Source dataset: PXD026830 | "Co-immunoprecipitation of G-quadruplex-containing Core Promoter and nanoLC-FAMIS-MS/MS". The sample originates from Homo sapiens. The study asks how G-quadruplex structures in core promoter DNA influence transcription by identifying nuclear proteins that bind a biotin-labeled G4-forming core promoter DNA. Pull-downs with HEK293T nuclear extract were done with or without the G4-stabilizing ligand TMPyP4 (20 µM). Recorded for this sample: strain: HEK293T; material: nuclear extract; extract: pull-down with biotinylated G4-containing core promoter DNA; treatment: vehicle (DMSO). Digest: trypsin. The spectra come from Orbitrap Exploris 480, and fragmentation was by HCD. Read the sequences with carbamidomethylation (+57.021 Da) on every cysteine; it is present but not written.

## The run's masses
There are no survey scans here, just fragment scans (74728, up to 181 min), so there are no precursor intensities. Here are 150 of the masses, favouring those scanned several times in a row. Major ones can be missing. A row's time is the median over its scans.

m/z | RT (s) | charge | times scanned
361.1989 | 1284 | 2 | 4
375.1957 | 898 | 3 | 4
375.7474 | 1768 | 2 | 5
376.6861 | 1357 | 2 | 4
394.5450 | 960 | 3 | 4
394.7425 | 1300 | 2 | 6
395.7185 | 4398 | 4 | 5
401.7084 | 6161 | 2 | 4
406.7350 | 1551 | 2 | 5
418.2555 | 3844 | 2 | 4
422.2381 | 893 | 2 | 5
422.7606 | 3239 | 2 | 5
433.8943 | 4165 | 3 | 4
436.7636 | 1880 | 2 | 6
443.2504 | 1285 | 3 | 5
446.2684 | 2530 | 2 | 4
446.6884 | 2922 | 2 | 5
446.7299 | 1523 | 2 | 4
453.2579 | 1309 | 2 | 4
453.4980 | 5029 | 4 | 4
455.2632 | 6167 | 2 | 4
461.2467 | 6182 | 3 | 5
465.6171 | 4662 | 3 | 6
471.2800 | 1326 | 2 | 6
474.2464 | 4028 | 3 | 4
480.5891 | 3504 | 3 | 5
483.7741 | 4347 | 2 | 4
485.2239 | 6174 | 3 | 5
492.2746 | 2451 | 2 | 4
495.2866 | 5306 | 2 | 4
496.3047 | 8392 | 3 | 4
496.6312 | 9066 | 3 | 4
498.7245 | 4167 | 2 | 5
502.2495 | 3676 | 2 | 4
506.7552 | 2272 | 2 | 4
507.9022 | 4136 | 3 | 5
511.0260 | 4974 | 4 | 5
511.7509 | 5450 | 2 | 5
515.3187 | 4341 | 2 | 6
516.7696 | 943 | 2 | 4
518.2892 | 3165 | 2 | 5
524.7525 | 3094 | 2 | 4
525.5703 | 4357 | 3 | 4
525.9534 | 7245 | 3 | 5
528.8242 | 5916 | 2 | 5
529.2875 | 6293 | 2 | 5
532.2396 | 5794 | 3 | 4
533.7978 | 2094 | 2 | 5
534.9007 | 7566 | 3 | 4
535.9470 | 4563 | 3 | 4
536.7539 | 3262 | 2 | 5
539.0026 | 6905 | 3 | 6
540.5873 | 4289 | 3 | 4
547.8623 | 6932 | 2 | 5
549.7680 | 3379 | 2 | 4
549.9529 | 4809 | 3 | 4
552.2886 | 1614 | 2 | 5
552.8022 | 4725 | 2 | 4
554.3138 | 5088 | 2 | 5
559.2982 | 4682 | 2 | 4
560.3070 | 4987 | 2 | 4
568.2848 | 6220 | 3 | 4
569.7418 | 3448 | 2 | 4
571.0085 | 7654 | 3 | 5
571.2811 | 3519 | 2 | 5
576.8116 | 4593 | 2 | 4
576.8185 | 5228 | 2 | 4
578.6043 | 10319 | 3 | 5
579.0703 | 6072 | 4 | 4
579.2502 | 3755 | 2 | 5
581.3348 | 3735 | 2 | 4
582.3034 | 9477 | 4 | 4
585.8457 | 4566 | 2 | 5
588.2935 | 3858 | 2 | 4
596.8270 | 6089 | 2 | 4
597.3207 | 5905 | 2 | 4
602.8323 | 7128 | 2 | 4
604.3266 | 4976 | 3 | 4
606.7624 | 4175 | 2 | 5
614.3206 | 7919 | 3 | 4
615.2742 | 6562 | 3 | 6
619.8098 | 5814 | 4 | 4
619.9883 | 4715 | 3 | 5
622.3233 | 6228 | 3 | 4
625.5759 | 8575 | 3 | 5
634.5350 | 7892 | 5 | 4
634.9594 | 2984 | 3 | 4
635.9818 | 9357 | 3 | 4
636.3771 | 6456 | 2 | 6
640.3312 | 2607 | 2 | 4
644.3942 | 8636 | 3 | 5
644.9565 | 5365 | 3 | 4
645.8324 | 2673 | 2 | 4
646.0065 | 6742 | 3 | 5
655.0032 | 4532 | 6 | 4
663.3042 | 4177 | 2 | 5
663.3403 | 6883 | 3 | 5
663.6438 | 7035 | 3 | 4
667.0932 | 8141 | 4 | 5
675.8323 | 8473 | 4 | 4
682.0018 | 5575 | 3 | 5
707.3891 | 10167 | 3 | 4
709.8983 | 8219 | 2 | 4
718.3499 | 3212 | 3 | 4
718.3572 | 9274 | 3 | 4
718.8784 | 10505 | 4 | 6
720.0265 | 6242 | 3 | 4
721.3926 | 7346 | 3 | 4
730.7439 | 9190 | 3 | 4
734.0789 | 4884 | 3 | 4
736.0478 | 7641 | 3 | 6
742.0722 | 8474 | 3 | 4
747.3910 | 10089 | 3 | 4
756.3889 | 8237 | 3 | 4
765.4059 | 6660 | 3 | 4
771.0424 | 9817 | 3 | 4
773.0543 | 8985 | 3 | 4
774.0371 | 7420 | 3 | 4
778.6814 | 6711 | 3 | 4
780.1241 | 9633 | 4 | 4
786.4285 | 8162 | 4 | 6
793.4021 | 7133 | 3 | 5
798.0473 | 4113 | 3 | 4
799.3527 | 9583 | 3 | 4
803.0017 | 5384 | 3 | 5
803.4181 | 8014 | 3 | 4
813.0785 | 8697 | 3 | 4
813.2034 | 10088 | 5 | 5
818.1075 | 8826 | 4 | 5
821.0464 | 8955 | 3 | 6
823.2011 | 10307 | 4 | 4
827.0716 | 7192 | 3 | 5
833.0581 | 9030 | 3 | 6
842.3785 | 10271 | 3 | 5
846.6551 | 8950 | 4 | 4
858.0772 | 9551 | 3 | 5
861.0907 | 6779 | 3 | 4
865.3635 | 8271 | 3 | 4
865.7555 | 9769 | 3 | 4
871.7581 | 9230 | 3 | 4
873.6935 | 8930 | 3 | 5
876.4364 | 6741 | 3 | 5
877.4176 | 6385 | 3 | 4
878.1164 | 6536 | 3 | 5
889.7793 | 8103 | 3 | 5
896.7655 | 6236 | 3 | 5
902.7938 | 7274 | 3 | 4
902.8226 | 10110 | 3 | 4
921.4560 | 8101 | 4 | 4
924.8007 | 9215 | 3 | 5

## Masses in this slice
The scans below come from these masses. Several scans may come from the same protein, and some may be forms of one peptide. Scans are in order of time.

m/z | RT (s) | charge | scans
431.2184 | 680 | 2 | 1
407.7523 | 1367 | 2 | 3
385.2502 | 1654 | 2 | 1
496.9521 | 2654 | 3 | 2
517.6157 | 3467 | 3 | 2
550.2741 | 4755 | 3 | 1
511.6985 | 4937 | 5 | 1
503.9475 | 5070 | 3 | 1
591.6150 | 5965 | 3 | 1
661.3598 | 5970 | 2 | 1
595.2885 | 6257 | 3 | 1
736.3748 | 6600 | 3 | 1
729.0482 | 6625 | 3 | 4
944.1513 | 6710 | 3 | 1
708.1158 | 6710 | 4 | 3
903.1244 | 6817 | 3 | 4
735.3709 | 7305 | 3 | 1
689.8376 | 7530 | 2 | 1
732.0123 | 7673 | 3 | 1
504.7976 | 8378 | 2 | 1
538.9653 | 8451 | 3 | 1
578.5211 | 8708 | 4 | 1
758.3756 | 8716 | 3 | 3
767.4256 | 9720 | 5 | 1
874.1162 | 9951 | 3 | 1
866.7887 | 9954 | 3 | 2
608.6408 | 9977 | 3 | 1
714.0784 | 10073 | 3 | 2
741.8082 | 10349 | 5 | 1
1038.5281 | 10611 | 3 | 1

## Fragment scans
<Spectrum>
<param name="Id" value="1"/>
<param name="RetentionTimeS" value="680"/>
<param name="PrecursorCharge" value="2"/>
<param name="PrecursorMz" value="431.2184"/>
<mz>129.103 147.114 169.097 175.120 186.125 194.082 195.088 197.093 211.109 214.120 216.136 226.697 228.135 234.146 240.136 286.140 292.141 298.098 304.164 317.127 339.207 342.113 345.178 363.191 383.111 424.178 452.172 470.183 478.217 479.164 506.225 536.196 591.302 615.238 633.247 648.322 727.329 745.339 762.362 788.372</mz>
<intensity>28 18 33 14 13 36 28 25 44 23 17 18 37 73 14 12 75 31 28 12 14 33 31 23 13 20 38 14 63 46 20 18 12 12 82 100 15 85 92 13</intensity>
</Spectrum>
Putative peptide: VNGLDESK
Probability: 0.99
Runners-up: nothing close
Protein: Unconventional myosin-Ib (MYO1B, O43795)
Annotation: 648.322 y6; 762.362 y7; 745.339 y7-NH3; 234.146 y2; 478.217 y4; 345.178 y3-H2O; 129.103 y1-H2O; 197.093 b2-NH3; 214.120 b2; 363.191 y3; 147.114 y1; 216.136 y2-H2O; 186.125 a2; 591.302 y5; 286.140 int GLD

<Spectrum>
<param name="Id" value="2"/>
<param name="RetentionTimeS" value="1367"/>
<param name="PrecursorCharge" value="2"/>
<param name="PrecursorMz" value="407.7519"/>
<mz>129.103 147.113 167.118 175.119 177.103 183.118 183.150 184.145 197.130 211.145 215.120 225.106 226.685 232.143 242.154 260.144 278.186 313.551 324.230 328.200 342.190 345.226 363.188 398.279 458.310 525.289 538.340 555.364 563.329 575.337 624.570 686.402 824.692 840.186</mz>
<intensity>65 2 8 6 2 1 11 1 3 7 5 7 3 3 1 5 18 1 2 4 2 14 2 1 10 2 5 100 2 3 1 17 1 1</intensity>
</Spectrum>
Putative peptide: KMPIIGR
Probability: 0.99
Runners-up: nothing close
Protein: Sphingosine-1-phosphate lyase 1 (SGPL1, O95470)
Annotation: 555.364 y5; 278.186 y5++; 686.402 y6; 345.226 y3; 183.150 int PI-CO; 458.310 y4; 211.145 int PI; 175.119 y1; 260.144 b2; 538.340 y5-NH3; 328.200 y3-NH3; 232.143 y2; 324.230 int PII

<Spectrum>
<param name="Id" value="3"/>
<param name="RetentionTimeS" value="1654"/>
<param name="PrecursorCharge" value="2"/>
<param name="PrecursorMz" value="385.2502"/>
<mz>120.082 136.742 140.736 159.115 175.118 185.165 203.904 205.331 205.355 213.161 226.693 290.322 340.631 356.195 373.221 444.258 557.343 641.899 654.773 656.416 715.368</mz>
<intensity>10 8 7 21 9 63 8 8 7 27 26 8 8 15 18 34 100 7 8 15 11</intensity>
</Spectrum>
Putative peptide: IVLATPR
Probability: 0.95
Runners-up: nothing close
Protein: Mis18-binding protein 1 (MIS18BP1, Q6P0N0)
Annotation: 557.343 y5; 185.165 a2; 444.258 y4; 213.161 b2; 373.221 y3; 356.195 y3-NH3; 656.416 y6; 175.118 y1

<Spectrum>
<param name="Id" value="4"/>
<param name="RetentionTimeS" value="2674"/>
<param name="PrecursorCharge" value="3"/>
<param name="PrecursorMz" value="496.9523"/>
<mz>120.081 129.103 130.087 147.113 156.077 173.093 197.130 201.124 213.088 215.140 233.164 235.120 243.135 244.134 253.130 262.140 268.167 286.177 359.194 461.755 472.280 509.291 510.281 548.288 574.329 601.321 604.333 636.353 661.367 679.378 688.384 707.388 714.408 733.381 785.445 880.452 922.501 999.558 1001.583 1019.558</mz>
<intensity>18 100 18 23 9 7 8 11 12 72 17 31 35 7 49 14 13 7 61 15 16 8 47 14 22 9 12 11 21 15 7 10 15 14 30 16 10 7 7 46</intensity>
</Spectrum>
Putative peptide: LEVKPHALELPDK
Probability: 0.99
Runners-up: nothing close
Protein: Ribosomal protein uL30-like (RPL7L1, Q6DKI1)
Annotation: 129.103 y1-H2O; 215.140 a2; 359.194 y3; 510.281 y9++; 1019.558 y9; 243.135 b2; 235.120 int PH; 785.445 y7; 147.113 y1; 574.329 y10++; 661.367 int PHALEL; 130.087 y1-NH3; 472.280 y4; 679.378 y12-H2O++; 461.755 y8++; 714.408 y6; 548.288 int PHALE; 262.140 y2; 213.088 int PD; 922.501 y8; 601.321 y5; 509.291 b9++; 999.558 b9-H2O; 688.384 y12++

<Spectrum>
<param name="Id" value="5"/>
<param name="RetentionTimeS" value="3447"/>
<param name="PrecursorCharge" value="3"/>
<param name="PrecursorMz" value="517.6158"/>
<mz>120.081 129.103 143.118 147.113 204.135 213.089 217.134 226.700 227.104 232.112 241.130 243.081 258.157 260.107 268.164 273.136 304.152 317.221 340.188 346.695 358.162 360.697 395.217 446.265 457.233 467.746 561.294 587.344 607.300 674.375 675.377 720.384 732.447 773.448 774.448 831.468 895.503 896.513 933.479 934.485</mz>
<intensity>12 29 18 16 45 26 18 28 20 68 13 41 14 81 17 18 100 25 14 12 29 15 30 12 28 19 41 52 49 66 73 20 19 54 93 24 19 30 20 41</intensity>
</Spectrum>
Putative peptide: TRHPDLPFPEITK
Probability: 0.99
Runners-up: nothing close
Protein: SWI/SNF-related matrix-associated actin-dependent regulator of chromatin subfamily E member 1-related (HMG20B, Q9P0W2)
Annotation: 304.152 b5++; 587.344 y5; 607.300 b5; 395.217 b3; 129.103 y1-H2O; 831.468 y7; 720.384 b6; 147.113 y1; 360.697 b6++; 258.157 b2; 340.188 int PEI; 241.130 b2-NH3; 120.081 imm(F)
Probably co-isolated: VCVIDEIGK/2 at m/z 516.77, with 204.135 y2; 260.107 b2; 317.221 y3; 446.265 y4; 561.294 y5; 674.375 y6; 773.448 y7; 933.479 y8

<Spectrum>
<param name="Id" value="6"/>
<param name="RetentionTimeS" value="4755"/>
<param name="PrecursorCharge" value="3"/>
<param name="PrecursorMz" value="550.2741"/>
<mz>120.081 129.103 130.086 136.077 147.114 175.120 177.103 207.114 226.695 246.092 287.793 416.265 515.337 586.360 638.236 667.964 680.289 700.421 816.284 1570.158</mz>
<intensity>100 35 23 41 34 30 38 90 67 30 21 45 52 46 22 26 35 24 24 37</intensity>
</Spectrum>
Putative peptide: MNVAFEEQNAVLQR
Probability: 0.90
Runners-up: nothing close
Protein: SWI/SNF-related matrix-associated actin-dependent regulator of chromatin subfamily E member 1-related (HMG20B, Q9P0W2)
Annotation: 120.081 imm(F); 515.337 y4; 586.360 y5; 416.265 y3; 175.120 y1; 246.092 b2; 700.421 y6

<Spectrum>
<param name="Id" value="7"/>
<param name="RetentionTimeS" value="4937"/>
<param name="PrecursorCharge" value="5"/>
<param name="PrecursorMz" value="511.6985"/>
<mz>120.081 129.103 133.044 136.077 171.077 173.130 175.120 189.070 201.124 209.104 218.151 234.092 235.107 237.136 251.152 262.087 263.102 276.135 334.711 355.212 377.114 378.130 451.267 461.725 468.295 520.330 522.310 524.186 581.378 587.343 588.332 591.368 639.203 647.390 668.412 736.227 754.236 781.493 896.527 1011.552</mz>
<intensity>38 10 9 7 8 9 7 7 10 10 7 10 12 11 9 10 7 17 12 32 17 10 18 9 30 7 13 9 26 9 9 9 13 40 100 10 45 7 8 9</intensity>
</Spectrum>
Putative peptide: RLEVKPHALELPDKHSLAFVVR
Probability: 0.60
Runners-up: nothing close
Protein: Ribosomal protein uL30-like (RPL7L1, Q6DKI1), if the peptide is right
Annotation: 120.081 imm(F); 591.368 y5; 587.343 b10++; 175.120 y1; 520.330 y4
Probably co-isolated: CTDFDDISLLHAK/3 at m/z 512.24, with 218.151 y2; 262.087 b2; 355.212 y3; 377.114 b3; 468.295 y4; 581.378 y5; 639.203 b5; 668.412 y6; 754.236 b6; 781.493 y7; 1011.552 y9

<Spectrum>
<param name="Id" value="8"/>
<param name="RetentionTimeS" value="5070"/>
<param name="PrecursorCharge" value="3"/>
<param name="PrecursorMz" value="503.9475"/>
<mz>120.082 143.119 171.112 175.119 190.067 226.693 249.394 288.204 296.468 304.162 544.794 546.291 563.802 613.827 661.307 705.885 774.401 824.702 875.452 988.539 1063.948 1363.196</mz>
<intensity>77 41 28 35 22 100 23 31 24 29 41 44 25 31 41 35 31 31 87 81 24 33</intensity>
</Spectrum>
Putative peptide: VALTHLTLDLEER
Probability: 0.99
Runners-up: nothing close
Protein: Centrosome-associated protein CEP250 (CEP250, Q9BV73)
Annotation: 875.452 y7; 988.539 y8; 546.291 y4; 661.307 y5; 143.119 a2; 705.885 y12++; 175.119 y1; 613.827 y10++; 774.401 y6; 304.162 y2; 171.112 b2

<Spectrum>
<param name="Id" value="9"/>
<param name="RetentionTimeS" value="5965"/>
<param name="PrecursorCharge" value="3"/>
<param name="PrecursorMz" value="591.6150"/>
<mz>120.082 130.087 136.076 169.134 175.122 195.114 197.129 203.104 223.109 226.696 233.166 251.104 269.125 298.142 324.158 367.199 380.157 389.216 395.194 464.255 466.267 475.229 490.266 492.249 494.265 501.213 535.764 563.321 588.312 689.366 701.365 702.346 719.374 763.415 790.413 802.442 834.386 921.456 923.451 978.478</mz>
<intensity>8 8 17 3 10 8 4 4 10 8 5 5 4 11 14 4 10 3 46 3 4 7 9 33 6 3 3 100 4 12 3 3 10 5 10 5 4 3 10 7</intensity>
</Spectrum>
Putative peptide: TTGMGAIYGMAQTTVDR
Probability: 0.99
Runners-up: nothing close
Protein: Sphingosine-1-phosphate lyase 1 (SGPL1, O95470)
Annotation: 136.076 imm(Y); 719.374 y6; 790.413 y7; 175.122 y1; 490.266 y4; 195.114 y3++; 978.478 y9; 834.386 b9-H2O; 203.104 b2; 389.216 y3; 501.213 b6-H2O; 921.456 y8; 702.346 y6-NH3; 701.365 y6-H2O

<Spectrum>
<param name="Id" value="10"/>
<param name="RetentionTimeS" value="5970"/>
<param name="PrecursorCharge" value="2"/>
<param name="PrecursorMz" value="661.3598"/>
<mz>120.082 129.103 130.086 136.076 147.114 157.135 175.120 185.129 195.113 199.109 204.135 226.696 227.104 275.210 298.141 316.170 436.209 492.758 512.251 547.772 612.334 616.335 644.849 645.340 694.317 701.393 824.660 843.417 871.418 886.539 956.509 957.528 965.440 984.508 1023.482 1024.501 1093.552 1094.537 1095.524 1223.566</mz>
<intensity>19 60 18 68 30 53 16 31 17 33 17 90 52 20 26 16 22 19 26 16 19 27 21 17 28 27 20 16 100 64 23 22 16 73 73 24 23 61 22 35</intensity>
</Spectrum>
Putative peptide: no peptide assigned

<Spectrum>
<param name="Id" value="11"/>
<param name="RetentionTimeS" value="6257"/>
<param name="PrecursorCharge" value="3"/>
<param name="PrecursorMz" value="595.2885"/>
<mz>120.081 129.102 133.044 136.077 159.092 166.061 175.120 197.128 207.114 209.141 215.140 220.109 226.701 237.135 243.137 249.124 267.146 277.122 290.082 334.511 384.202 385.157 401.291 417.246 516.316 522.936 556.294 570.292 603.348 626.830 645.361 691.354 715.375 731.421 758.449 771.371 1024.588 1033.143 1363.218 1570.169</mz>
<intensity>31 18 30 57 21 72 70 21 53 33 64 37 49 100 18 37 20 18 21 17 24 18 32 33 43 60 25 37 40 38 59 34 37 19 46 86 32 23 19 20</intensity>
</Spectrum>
Putative peptide: EICELTGIDQSVLER with a sodium ion in place of a proton (+21.982 Da) (unlocalised)
Probability: 0.90
Runners-up: nothing close
Protein: Unconventional myosin-Ib (MYO1B, O43795)
Annotation: 771.371 y13++; 175.120 y1; 215.140 a2; 516.316 y4; 603.348 y5; 626.830 y11++; 570.292 y10++; 691.354 y12++; 417.246 y3; 133.044 imm(C(cam)); 385.157 b3-H2O; 243.137 b2

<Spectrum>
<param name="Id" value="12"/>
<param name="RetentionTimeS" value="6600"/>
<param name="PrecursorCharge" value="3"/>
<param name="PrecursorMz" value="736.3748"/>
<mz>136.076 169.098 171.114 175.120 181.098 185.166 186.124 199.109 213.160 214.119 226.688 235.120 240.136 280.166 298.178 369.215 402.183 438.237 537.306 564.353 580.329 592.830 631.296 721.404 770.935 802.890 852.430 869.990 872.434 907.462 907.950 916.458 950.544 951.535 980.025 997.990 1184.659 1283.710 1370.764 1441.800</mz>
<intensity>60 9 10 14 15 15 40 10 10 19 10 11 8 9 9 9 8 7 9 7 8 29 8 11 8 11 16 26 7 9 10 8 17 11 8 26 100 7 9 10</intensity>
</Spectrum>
Putative peptide: VLYQVEGFVDKNNDLLYR and a sodium ion in place of a proton (+21.982 Da), position not fixed by the fragments
Probability: 0.40
Runners-up: nothing close
Protein: Unconventional myosin-Ib (MYO1B, O43795), if the peptide is right
Annotation: 136.076 imm(Y); 997.990 y16++; 852.430 y14++; 185.166 a2; 175.120 y1; 802.890 y13++; 907.950 y15-NH3++; 213.160 b2; 907.462 y7; 916.458 y15++; 564.353 y4

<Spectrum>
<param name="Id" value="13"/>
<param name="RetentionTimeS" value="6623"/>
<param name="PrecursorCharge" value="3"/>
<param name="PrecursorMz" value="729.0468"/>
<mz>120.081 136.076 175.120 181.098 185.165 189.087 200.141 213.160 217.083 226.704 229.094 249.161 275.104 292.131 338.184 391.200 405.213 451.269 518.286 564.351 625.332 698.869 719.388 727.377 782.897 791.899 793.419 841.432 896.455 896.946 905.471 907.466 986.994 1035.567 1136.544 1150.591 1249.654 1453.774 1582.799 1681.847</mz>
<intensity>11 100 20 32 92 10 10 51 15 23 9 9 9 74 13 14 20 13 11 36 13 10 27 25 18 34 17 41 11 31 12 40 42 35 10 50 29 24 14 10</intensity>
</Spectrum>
Putative peptide: VLYQVEGFVDKNNDLLYR
Probability: 0.99
Runners-up: nothing close
Protein: Unconventional myosin-Ib (MYO1B, O43795)
Annotation: 136.076 imm(Y); 185.165 a2; 292.131 int YQ; 213.160 b2; 1150.591 b10; 986.994 y16++; 841.432 y14++; 907.466 y7; 564.351 y4; 1035.567 b9; 791.899 y13++; 896.946 y15-NH3++; 1249.654 y10; 727.377 y12++; 405.213 int LYQ; 175.120 y1; 782.897 y13-H2O++; 793.419 y6; 1582.799 y13; 391.200 int YQV; 451.269 y3; 338.184 y2; 625.332 y10++; 905.471 y15++; 120.081 imm(F); 518.286 y8++; 896.455 y15-H2O++; 698.869 y11++; 1681.847 y14; 229.094 int NN

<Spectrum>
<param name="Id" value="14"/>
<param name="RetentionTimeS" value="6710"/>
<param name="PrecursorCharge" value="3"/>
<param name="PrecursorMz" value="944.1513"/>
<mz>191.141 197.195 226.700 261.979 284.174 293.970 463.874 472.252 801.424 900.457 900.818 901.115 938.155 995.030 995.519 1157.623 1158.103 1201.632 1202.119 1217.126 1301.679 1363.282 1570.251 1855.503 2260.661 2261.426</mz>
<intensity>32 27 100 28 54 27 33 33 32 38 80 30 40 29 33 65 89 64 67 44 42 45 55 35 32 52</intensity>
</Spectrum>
Putative peptide: MPSLSPIDKN[Deamidated]WPSRPYLFLDSTHK
Probability: 0.70
Runners-up: nothing close
Protein: Unconventional myosin-Ib (MYO1B, O43795), if the peptide is right
Annotation: 1158.103 y19++; 284.174 y2; 1301.679 y22++; 938.155 parent-H2O+++; 472.252 y4; 995.519 y16++

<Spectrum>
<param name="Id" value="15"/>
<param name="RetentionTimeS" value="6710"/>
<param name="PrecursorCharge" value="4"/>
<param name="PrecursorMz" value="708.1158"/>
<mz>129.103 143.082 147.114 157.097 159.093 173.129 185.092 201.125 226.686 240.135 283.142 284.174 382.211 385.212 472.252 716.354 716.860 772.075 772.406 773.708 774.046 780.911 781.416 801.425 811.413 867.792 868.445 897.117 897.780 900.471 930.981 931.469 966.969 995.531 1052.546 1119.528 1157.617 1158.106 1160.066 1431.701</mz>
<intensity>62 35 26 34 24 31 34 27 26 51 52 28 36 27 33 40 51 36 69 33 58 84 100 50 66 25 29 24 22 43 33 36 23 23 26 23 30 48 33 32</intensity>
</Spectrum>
Putative peptide: MPSLSPIDKNWPSRPYLFLDSTHK
Probability: 0.90
Runners-up: nothing close
Protein: Unconventional myosin-Ib (MYO1B, O43795)
Annotation: 781.416 y13++ M+1; 780.911 y13++; 772.406 y13-NH3++; 129.103 y1-H2O; 772.075 y19+++; 930.981 y15++; 472.252 y4; 1157.617 y19++; 284.174 y2; 385.212 int PSLS; 1052.546 y17++; 147.114 y1; 867.792 y22+++; 159.093 imm(W)

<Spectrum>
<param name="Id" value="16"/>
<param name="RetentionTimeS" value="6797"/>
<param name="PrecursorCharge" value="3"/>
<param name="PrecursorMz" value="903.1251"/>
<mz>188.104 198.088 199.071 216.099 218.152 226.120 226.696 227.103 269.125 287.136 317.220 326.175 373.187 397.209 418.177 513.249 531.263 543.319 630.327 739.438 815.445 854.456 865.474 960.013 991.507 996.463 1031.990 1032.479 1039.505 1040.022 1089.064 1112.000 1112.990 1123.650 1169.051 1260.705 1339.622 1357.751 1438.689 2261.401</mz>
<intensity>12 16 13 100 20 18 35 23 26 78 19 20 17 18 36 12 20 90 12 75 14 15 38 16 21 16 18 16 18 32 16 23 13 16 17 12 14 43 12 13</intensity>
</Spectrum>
Putative peptide: NTAMLVCSTPQFPHGVIDPVPEVAK
Probability: 0.99
Runners-up: nothing close
Protein: Sphingosine-1-phosphate lyase 1 (SGPL1, O95470)
Annotation: 216.099 b2; 543.319 y5; 287.136 b3; 739.438 y7; 1357.751 y13; 865.474 y16++; 418.177 b4; 269.125 b3-H2O; 227.103 int PE; 531.263 b5; 218.152 y2; 326.175 int IDP; 317.220 y3; 397.209 int PEVA; 226.120 int PQ; 373.187 int PQF; 1123.650 y11; 198.088 b2-H2O; 1089.064 y20++; 854.456 y8; 199.071 b2-NH3; 513.249 b5-H2O; 1260.705 y12; 630.327 b6; 188.104 a2

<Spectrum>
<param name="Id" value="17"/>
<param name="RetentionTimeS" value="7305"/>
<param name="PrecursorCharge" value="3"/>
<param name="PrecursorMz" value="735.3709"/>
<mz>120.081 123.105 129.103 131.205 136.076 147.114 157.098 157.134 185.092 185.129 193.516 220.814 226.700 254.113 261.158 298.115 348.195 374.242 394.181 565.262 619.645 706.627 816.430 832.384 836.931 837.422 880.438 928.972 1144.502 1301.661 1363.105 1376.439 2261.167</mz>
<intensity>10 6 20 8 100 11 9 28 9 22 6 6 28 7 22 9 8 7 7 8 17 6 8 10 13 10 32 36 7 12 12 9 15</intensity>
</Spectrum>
Putative peptide: ALYPSSVGQPFQGAYLEINK plus a sodium ion in place of a proton (+21.982 Da), site not determined
Probability: 0.40
Runners-up: nothing close
Protein: Unconventional myosin-Ib (MYO1B, O43795), if the peptide is right
Annotation: 136.076 imm(Y); 928.972 y17++; 880.438 y16++; 157.134 a2; 261.158 y2; 185.129 b2; 129.103 y1-H2O; 619.645 y17+++; 836.931 y15++; 1301.661 y11; 147.114 y1; 120.081 imm(F); 157.098 int VG; 185.092 int PS; 348.195 b3; 374.242 y3

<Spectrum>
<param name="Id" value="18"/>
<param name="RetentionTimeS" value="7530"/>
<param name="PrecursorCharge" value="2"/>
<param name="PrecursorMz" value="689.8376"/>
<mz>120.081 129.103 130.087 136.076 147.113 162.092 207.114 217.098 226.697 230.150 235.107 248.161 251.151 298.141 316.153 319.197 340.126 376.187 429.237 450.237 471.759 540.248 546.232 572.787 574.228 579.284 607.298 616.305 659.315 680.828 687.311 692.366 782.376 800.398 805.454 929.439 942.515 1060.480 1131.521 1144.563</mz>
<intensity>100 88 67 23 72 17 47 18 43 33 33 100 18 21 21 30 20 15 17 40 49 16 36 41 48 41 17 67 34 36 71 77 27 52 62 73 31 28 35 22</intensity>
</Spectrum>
Putative peptide: FSSDHLIEMATK
Probability: 0.99
Runners-up: nothing close
Protein: Unconventional myosin-Ib (MYO1B, O43795)
Annotation: 248.161 y2; 120.081 imm(F); 129.103 y1-H2O; 692.366 y6; 929.439 b8; 147.113 y1; 687.311 b6; 616.305 y11++; 130.087 y1-NH3; 805.454 y7; 800.398 b7; 471.759 y8++; 574.228 b5; 207.114 a2; 579.284 y5; 572.787 y10++; 450.237 y4; 680.828 parent-H2O++; 546.232 a5; 1131.521 b10; 659.315 a6; 235.107 b2; 230.150 y2-H2O; 942.515 y8; 319.197 y3; 1060.480 b9; 782.376 b7-H2O; 1144.563 y10; 340.126 int SDH; 217.098 b2-H2O; 251.151 int HL; 607.298 y11-H2O++

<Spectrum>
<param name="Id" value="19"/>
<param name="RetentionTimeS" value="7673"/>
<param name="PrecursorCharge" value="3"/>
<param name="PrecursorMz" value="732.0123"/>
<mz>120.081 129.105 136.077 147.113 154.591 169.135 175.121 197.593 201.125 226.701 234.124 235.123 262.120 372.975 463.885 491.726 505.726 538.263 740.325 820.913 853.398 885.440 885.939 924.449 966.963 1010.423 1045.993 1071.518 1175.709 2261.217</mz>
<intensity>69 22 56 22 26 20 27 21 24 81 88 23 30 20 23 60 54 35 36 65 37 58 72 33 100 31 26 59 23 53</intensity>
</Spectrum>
Putative peptide: NFYELSPHIFALSDEAYR plus a sodium ion in place of a proton (+21.982 Da), site not determined
Probability: 0.90
Runners-up: nothing close
Protein: Unconventional myosin-Ib (MYO1B, O43795)
Annotation: 966.963 y16++; 234.124 a2; 885.939 y15++ M+1; 120.081 imm(F); 1071.518 y9; 885.440 y15++; 136.077 imm(Y); 505.726 b8++; 853.398 y7; 740.325 y6; 538.263 y4; 924.449 y8; 1010.423 b8; 262.120 b2; 175.121 y1; 201.125 int LS

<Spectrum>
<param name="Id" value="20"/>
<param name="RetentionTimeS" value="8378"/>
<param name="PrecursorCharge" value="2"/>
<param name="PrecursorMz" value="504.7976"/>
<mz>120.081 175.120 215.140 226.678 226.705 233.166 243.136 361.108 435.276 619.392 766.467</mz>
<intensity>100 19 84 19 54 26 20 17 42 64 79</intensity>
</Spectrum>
Putative peptide: ELFLALFR
Probability: 0.98
Runners-up: nothing close
Protein: Protein timeless homolog (TIMELESS, Q9UNS1)
Annotation: 120.081 imm(F); 215.140 a2; 766.467 y6; 619.392 y5; 435.276 y3; 243.136 b2; 175.120 y1

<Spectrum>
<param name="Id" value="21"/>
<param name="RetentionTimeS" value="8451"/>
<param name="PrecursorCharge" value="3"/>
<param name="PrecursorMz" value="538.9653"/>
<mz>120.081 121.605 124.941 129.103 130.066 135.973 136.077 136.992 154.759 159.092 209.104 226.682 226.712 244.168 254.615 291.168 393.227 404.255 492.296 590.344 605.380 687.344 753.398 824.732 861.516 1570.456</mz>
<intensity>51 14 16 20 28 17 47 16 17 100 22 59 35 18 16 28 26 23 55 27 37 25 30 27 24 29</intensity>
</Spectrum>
Putative peptide: HAIAVIWAYWLGSK
Probability: 0.99
Runners-up: nothing close
Protein: Unconventional myosin-Ib (MYO1B, O43795)
Annotation: 159.092 imm(W); 492.296 b5; 136.077 imm(Y); 605.380 b6; 753.398 y6; 291.168 y3; 393.227 b4; 404.255 y4; 209.104 b2; 129.103 y1-H2O

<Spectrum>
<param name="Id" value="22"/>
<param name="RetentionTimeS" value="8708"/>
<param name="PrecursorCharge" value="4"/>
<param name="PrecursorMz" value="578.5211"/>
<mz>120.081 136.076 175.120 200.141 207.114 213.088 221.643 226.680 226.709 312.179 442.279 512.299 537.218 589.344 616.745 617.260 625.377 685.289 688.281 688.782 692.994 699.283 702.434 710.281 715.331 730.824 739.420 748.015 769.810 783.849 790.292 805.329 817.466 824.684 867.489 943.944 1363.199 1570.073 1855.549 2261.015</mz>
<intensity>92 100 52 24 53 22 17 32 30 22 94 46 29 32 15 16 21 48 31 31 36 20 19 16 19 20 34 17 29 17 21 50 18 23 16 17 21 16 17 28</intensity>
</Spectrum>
Putative peptide: AYGDFAWSNPLHPDIFPGLR, carrying a calcium ion in place of two protons (+37.947 Da) at an undetermined site
Probability: 0.40
Runners-up: nothing close
Protein: Sphingosine-1-phosphate lyase 1 (SGPL1, O95470), if the peptide is right
Annotation: 136.076 imm(Y); 442.279 y4; 120.081 imm(F); 207.114 a2; 175.120 y1; 805.329 b14++; 692.994 y18+++; 589.344 y5; 213.088 int PD; 699.283 b12++; 702.434 y6; 817.466 y7; 221.643 y4++

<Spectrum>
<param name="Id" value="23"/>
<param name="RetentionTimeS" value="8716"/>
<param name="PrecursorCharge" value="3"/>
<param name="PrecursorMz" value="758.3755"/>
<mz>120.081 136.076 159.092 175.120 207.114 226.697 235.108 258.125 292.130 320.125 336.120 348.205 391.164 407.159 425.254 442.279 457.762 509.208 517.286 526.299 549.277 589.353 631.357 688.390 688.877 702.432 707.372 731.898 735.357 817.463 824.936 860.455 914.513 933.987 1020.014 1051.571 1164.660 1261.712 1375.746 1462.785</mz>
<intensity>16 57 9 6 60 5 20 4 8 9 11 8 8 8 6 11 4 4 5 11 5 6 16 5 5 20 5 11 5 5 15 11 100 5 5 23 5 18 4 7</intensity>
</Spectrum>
Putative peptide: AYGDFAWSNPLHPDIFPGLR
Probability: 0.99
Runners-up: nothing close
Protein: Sphingosine-1-phosphate lyase 1 (SGPL1, O95470)
Annotation: 914.513 y8; 207.114 a2; 136.076 imm(Y); 1051.571 y9; 702.432 y6; 235.108 b2; 1261.712 y11; 120.081 imm(F); 631.357 y11++; 824.936 y14++; 442.279 y4; 860.455 y15++; 731.898 y13++; 336.120 int YGD; 159.092 imm(W); 320.125 int GDF; 391.164 int GDFA; 292.130 b3; 348.205 int PLH; 407.159 b4; 1462.785 y13; 589.353 y5; 175.120 y1; 425.254 y4-NH3; 1164.660 y10; 1020.014 y18++; 517.286 y9-H2O++; 817.463 y7; 688.390 y12++; 933.987 y16++; 258.125 int AW; 457.762 y8++; 1375.746 y12

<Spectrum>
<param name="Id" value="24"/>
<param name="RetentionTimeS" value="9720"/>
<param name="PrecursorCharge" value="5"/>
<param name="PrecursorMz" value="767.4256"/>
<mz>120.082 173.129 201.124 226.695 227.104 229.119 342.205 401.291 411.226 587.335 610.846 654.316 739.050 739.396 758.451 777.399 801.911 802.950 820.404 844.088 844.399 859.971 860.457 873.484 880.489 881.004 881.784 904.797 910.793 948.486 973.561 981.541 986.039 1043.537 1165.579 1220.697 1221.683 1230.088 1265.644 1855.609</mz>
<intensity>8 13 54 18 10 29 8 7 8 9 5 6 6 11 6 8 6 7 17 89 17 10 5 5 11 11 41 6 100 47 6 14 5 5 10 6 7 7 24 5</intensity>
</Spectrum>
Putative peptide: KIAELEMGLLHLQQNIEIPEISLPIHPMITNVAK
Probability: 0.60
Runners-up: nothing close
Protein: Cytoplasmic dynein 1 heavy chain 1 (DYNC1H1, Q14204), if the peptide is right
Annotation: 201.124 y2-NH3; 880.489 y16++; 859.971 b15++; 587.335 y16+++; 802.950 b14++; 758.451 y14-H2O++; 1220.697 y11; 610.846 y11++; 873.484 y8

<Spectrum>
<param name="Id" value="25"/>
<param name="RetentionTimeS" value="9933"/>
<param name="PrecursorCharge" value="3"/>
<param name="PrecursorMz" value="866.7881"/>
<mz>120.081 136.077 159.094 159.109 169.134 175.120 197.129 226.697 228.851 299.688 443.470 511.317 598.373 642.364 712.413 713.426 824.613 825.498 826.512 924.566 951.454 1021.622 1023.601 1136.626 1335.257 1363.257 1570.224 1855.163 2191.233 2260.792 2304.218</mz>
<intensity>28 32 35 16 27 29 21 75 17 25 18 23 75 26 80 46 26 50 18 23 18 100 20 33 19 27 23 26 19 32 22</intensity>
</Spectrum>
Putative peptide: FGNPLLVQDVESYDPVLNPVLNR
Probability: 0.90
Runners-up: nothing close
Protein: Cytoplasmic dynein 1 heavy chain 1 (DYNC1H1, Q14204)
Annotation: 1021.622 y9; 712.413 y6; 598.373 y5; 825.498 y7; 136.077 imm(Y); 175.120 y1; 120.081 imm(F); 169.134 int PV-CO; 642.364 b6; 299.688 y5++; 511.317 y9++; 924.566 y8; 197.129 int PV

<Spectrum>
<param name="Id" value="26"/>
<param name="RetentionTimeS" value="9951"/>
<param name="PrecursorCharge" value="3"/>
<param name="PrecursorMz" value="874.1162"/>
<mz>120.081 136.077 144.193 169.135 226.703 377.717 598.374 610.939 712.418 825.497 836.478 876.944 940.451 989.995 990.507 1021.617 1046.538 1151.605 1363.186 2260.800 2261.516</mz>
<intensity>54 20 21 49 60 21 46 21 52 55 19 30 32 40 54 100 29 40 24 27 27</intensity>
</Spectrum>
Putative peptide: FGNPLLVQDVESYDPVLNPVLNR plus a sodium ion in place of a proton (+21.982 Da), site not determined
Probability: 0.40
Runners-up: nothing close
Protein: Cytoplasmic dynein 1 heavy chain 1 (DYNC1H1, Q14204), if the peptide is right
Annotation: 1021.617 y9; 825.497 y7; 120.081 imm(F); 712.418 y6; 598.374 y5; 1151.605 y20++; 989.995 y17++; 940.451 y16++; 1046.538 y18++; 136.077 imm(Y)

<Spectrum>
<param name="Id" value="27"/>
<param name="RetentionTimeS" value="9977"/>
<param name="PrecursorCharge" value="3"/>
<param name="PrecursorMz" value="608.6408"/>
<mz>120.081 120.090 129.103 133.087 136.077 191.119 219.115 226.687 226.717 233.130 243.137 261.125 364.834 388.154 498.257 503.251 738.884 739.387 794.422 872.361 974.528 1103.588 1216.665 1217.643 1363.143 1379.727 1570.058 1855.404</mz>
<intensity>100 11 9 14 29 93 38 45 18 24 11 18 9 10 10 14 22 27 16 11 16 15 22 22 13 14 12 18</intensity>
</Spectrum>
Putative peptide: AFEPYLEILEVYSTK and a sodium ion in place of a proton (+21.982 Da), position not fixed by the fragments
Probability: 0.40
Runners-up: nothing close
Protein: Sphingosine-1-phosphate lyase 1 (SGPL1, O95470), if the peptide is right
Annotation: 120.081 imm(F); 191.119 a2; 219.115 b2; 136.077 imm(Y); 739.387 y12++ M+1; 233.130 int PY-CO; 1216.665 y10; 738.884 y12++; 261.125 int PY; 794.422 y13-H2O++; 974.528 y8; 1103.588 y9; 1379.727 y11; 503.251 int EPYL; 243.137 int LE; 498.257 y4; 129.103 y1-H2O

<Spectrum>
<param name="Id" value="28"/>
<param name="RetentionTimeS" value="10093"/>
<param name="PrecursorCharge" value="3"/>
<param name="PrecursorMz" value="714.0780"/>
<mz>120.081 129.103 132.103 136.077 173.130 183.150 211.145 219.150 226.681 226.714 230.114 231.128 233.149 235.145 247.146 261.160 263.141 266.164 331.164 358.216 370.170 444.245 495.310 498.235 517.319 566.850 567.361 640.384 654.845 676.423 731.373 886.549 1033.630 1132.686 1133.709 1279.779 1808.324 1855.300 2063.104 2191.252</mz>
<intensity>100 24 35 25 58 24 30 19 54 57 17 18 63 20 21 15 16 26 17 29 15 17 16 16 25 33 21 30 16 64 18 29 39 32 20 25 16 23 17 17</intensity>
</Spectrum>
Putative peptide: KHPSLIPLFVFIGTGATGATL
Probability: 0.90
Runners-up: nothing close
Protein: Cytochrome c oxidase subunit NDUFA4 (NDUFA4, O00483)
Annotation: 120.081 imm(F); 676.423 b6; 233.149 y2; 1033.630 b9; 132.103 y1; 566.850 b10++; 1132.686 b10; 211.145 int IP; 640.384 b11++; 886.549 b8; 358.216 int PLF; 266.164 b2; 1279.779 b11; 517.319 b9++; 183.150 int IP-CO; 247.146 int FV; 219.150 int FV-CO; 444.245 y5-H2O; 230.114 int TGA; 331.164 int TGAT; 261.160 int LF

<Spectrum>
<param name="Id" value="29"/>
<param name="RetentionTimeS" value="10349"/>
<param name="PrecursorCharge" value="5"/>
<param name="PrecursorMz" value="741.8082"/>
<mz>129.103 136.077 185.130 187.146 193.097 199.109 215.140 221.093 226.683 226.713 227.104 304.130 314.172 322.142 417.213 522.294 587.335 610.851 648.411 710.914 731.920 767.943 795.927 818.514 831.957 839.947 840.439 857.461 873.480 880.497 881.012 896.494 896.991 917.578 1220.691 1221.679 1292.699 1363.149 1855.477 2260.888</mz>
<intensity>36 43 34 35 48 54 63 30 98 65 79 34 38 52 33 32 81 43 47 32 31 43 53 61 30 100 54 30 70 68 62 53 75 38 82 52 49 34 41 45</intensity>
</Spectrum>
Putative peptide: IAELEMGLLHLQQNIEIPEISLPIHPMITNVAK
Probability: 0.90
Runners-up: nothing close
Protein: Cytoplasmic dynein 1 heavy chain 1 (DYNC1H1, Q14204)
Annotation: 1220.691 b11; 587.335 y16+++; 873.480 y8; 880.497 y16++; 795.927 b14++; 610.851 b11++; 314.172 b3; 129.103 y1-H2O; 185.130 b2; 710.914 y13++; 831.957 y15++; 857.461 b8

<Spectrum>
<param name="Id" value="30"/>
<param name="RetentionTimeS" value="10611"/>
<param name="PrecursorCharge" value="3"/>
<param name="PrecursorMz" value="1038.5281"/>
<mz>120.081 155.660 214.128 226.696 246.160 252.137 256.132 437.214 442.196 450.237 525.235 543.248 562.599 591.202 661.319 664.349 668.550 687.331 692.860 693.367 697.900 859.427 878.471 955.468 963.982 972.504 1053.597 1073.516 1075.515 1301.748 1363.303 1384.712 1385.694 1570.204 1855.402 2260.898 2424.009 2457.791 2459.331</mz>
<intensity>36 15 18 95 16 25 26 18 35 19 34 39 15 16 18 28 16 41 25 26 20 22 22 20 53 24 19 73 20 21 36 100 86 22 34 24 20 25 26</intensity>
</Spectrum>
Putative peptide: QALTASFASLPVPGTGETPTLGTLDFYMAR picked at isotope +1
Probability: 0.60
Runners-up: nothing close
Protein: SWI/SNF-related matrix-associated actin-dependent regulator of chromatin subfamily E member 1-related (HMG20B, Q9P0W2), if the peptide is right
Annotation: 1384.712 y12; 1073.516 y9; 963.982 y18++; 543.248 int PGTGET; 120.081 imm(F); 256.132 int PGT; 693.367 y12++ M+1; 692.860 y12++; 955.468 y18-NH3++; 246.160 y2

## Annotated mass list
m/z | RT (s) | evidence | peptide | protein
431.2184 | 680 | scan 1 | VNGLDESK | MYO1B
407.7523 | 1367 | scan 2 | KMPIIGR | SGPL1
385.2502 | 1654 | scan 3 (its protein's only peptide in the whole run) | IVLATPR | MIS18BP1 (rests on one peptide)
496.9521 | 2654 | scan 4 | LEVKPHALELPDK | RPL7L1
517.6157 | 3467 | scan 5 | TRHPDLPFPEITK | HMG20B
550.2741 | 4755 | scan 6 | MNVAFEEQNAVLQR | HMG20B
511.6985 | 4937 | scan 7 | RLEVKPHALELPDKHSLAFVVR (uncertain) | RPL7L1, if the peptide is right
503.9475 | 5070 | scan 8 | VALTHLTLDLEER | CEP250
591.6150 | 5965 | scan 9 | TTGMGAIYGMAQTTVDR | SGPL1
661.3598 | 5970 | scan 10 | unknown | -
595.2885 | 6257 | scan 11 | EICELTGIDQSVLER and a sodium ion in place of a proton (+21.982 Da), position not fixed by the fragments | MYO1B
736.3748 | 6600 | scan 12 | VLYQVEGFVDKNNDLLYR + a sodium ion in place of a proton (+21.982 Da) (site open) (only a guess) | MYO1B, if the peptide is right
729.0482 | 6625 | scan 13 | VLYQVEGFVDKNNDLLYR | MYO1B
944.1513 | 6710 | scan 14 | MPSLSPIDKN[Deamidated]WPSRPYLFLDSTHK (uncertain) | MYO1B, if the peptide is right
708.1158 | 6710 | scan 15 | MPSLSPIDKNWPSRPYLFLDSTHK | MYO1B
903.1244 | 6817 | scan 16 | NTAMLVCSTPQFPHGVIDPVPEVAK | SGPL1
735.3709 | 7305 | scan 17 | ALYPSSVGQPFQGAYLEINK and a sodium ion in place of a proton (+21.982 Da), position not fixed by the fragments (only a guess) | MYO1B, if the peptide is right
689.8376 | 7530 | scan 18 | FSSDHLIEMATK | MYO1B
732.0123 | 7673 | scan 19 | NFYELSPHIFALSDEAYR with a sodium ion in place of a proton (+21.982 Da); the site is not settled | MYO1B
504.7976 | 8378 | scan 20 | ELFLALFR | TIMELESS
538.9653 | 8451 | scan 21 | HAIAVIWAYWLGSK | MYO1B
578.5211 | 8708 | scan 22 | AYGDFAWSNPLHPDIFPGLR and a calcium ion in place of two protons (+37.947 Da), position not fixed by the fragments (only a guess) | SGPL1, if the peptide is right
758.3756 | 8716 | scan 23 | AYGDFAWSNPLHPDIFPGLR | SGPL1
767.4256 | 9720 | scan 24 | KIAELEMGLLHLQQNIEIPEISLPIHPMITNVAK (uncertain) | DYNC1H1, if the peptide is right
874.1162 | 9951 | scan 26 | FGNPLLVQDVESYDPVLNPVLNR plus a sodium ion in place of a proton (+21.982 Da), site not determined (only a guess) | DYNC1H1, if the peptide is right
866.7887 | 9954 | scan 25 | FGNPLLVQDVESYDPVLNPVLNR | DYNC1H1
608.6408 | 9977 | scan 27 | AFEPYLEILEVYSTK with a sodium ion in place of a proton (+21.982 Da); the site is not settled (only a guess) | SGPL1, if the peptide is right
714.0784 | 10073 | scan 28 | KHPSLIPLFVFIGTGATGATL | NDUFA4
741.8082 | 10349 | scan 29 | IAELEMGLLHLQQNIEIPEISLPIHPMITNVAK | DYNC1H1
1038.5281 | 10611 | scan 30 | QALTASFASLPVPGTGETPTLGTLDFYMAR picked at isotope +1 (uncertain) | HMG20B, if the peptide is right

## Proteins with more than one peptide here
- Scans 1, 11, 13, 15, 18, 19 and 21: 7 peptides of Unconventional myosin-Ib (MYO1B, O43795). These scans cover residues 76-93, 292-299, 308-322, 519-536, 810-823, 889-912 and 1065-1076 of its 1136 residues. Scans 12, 14 and 17 may belong here too.
- Scans 2, 9, 16 and 23: 4 peptides of Sphingosine-1-phosphate lyase 1 (SGPL1, O95470). These scans cover residues 80-86, 163-182, 279-303 and 519-535 of its 568 residues. Scans 22 and 27 may belong here too.
- Scans 5 and 6: 2 peptides of SWI/SNF-related matrix-associated actin-dependent regulator of chromatin subfamily E member 1-related (HMG20B, Q9P0W2). These scans cover residues 90-102 and 209-222 of its 317 residues. Scan 30 may belong here too.
- Scans 25 and 29: 2 peptides of Cytoplasmic dynein 1 heavy chain 1 (DYNC1H1, Q14204). These scans cover residues 186-218 and 3629-3651 of its 4646 residues. Scans 24 and 26 may belong here too.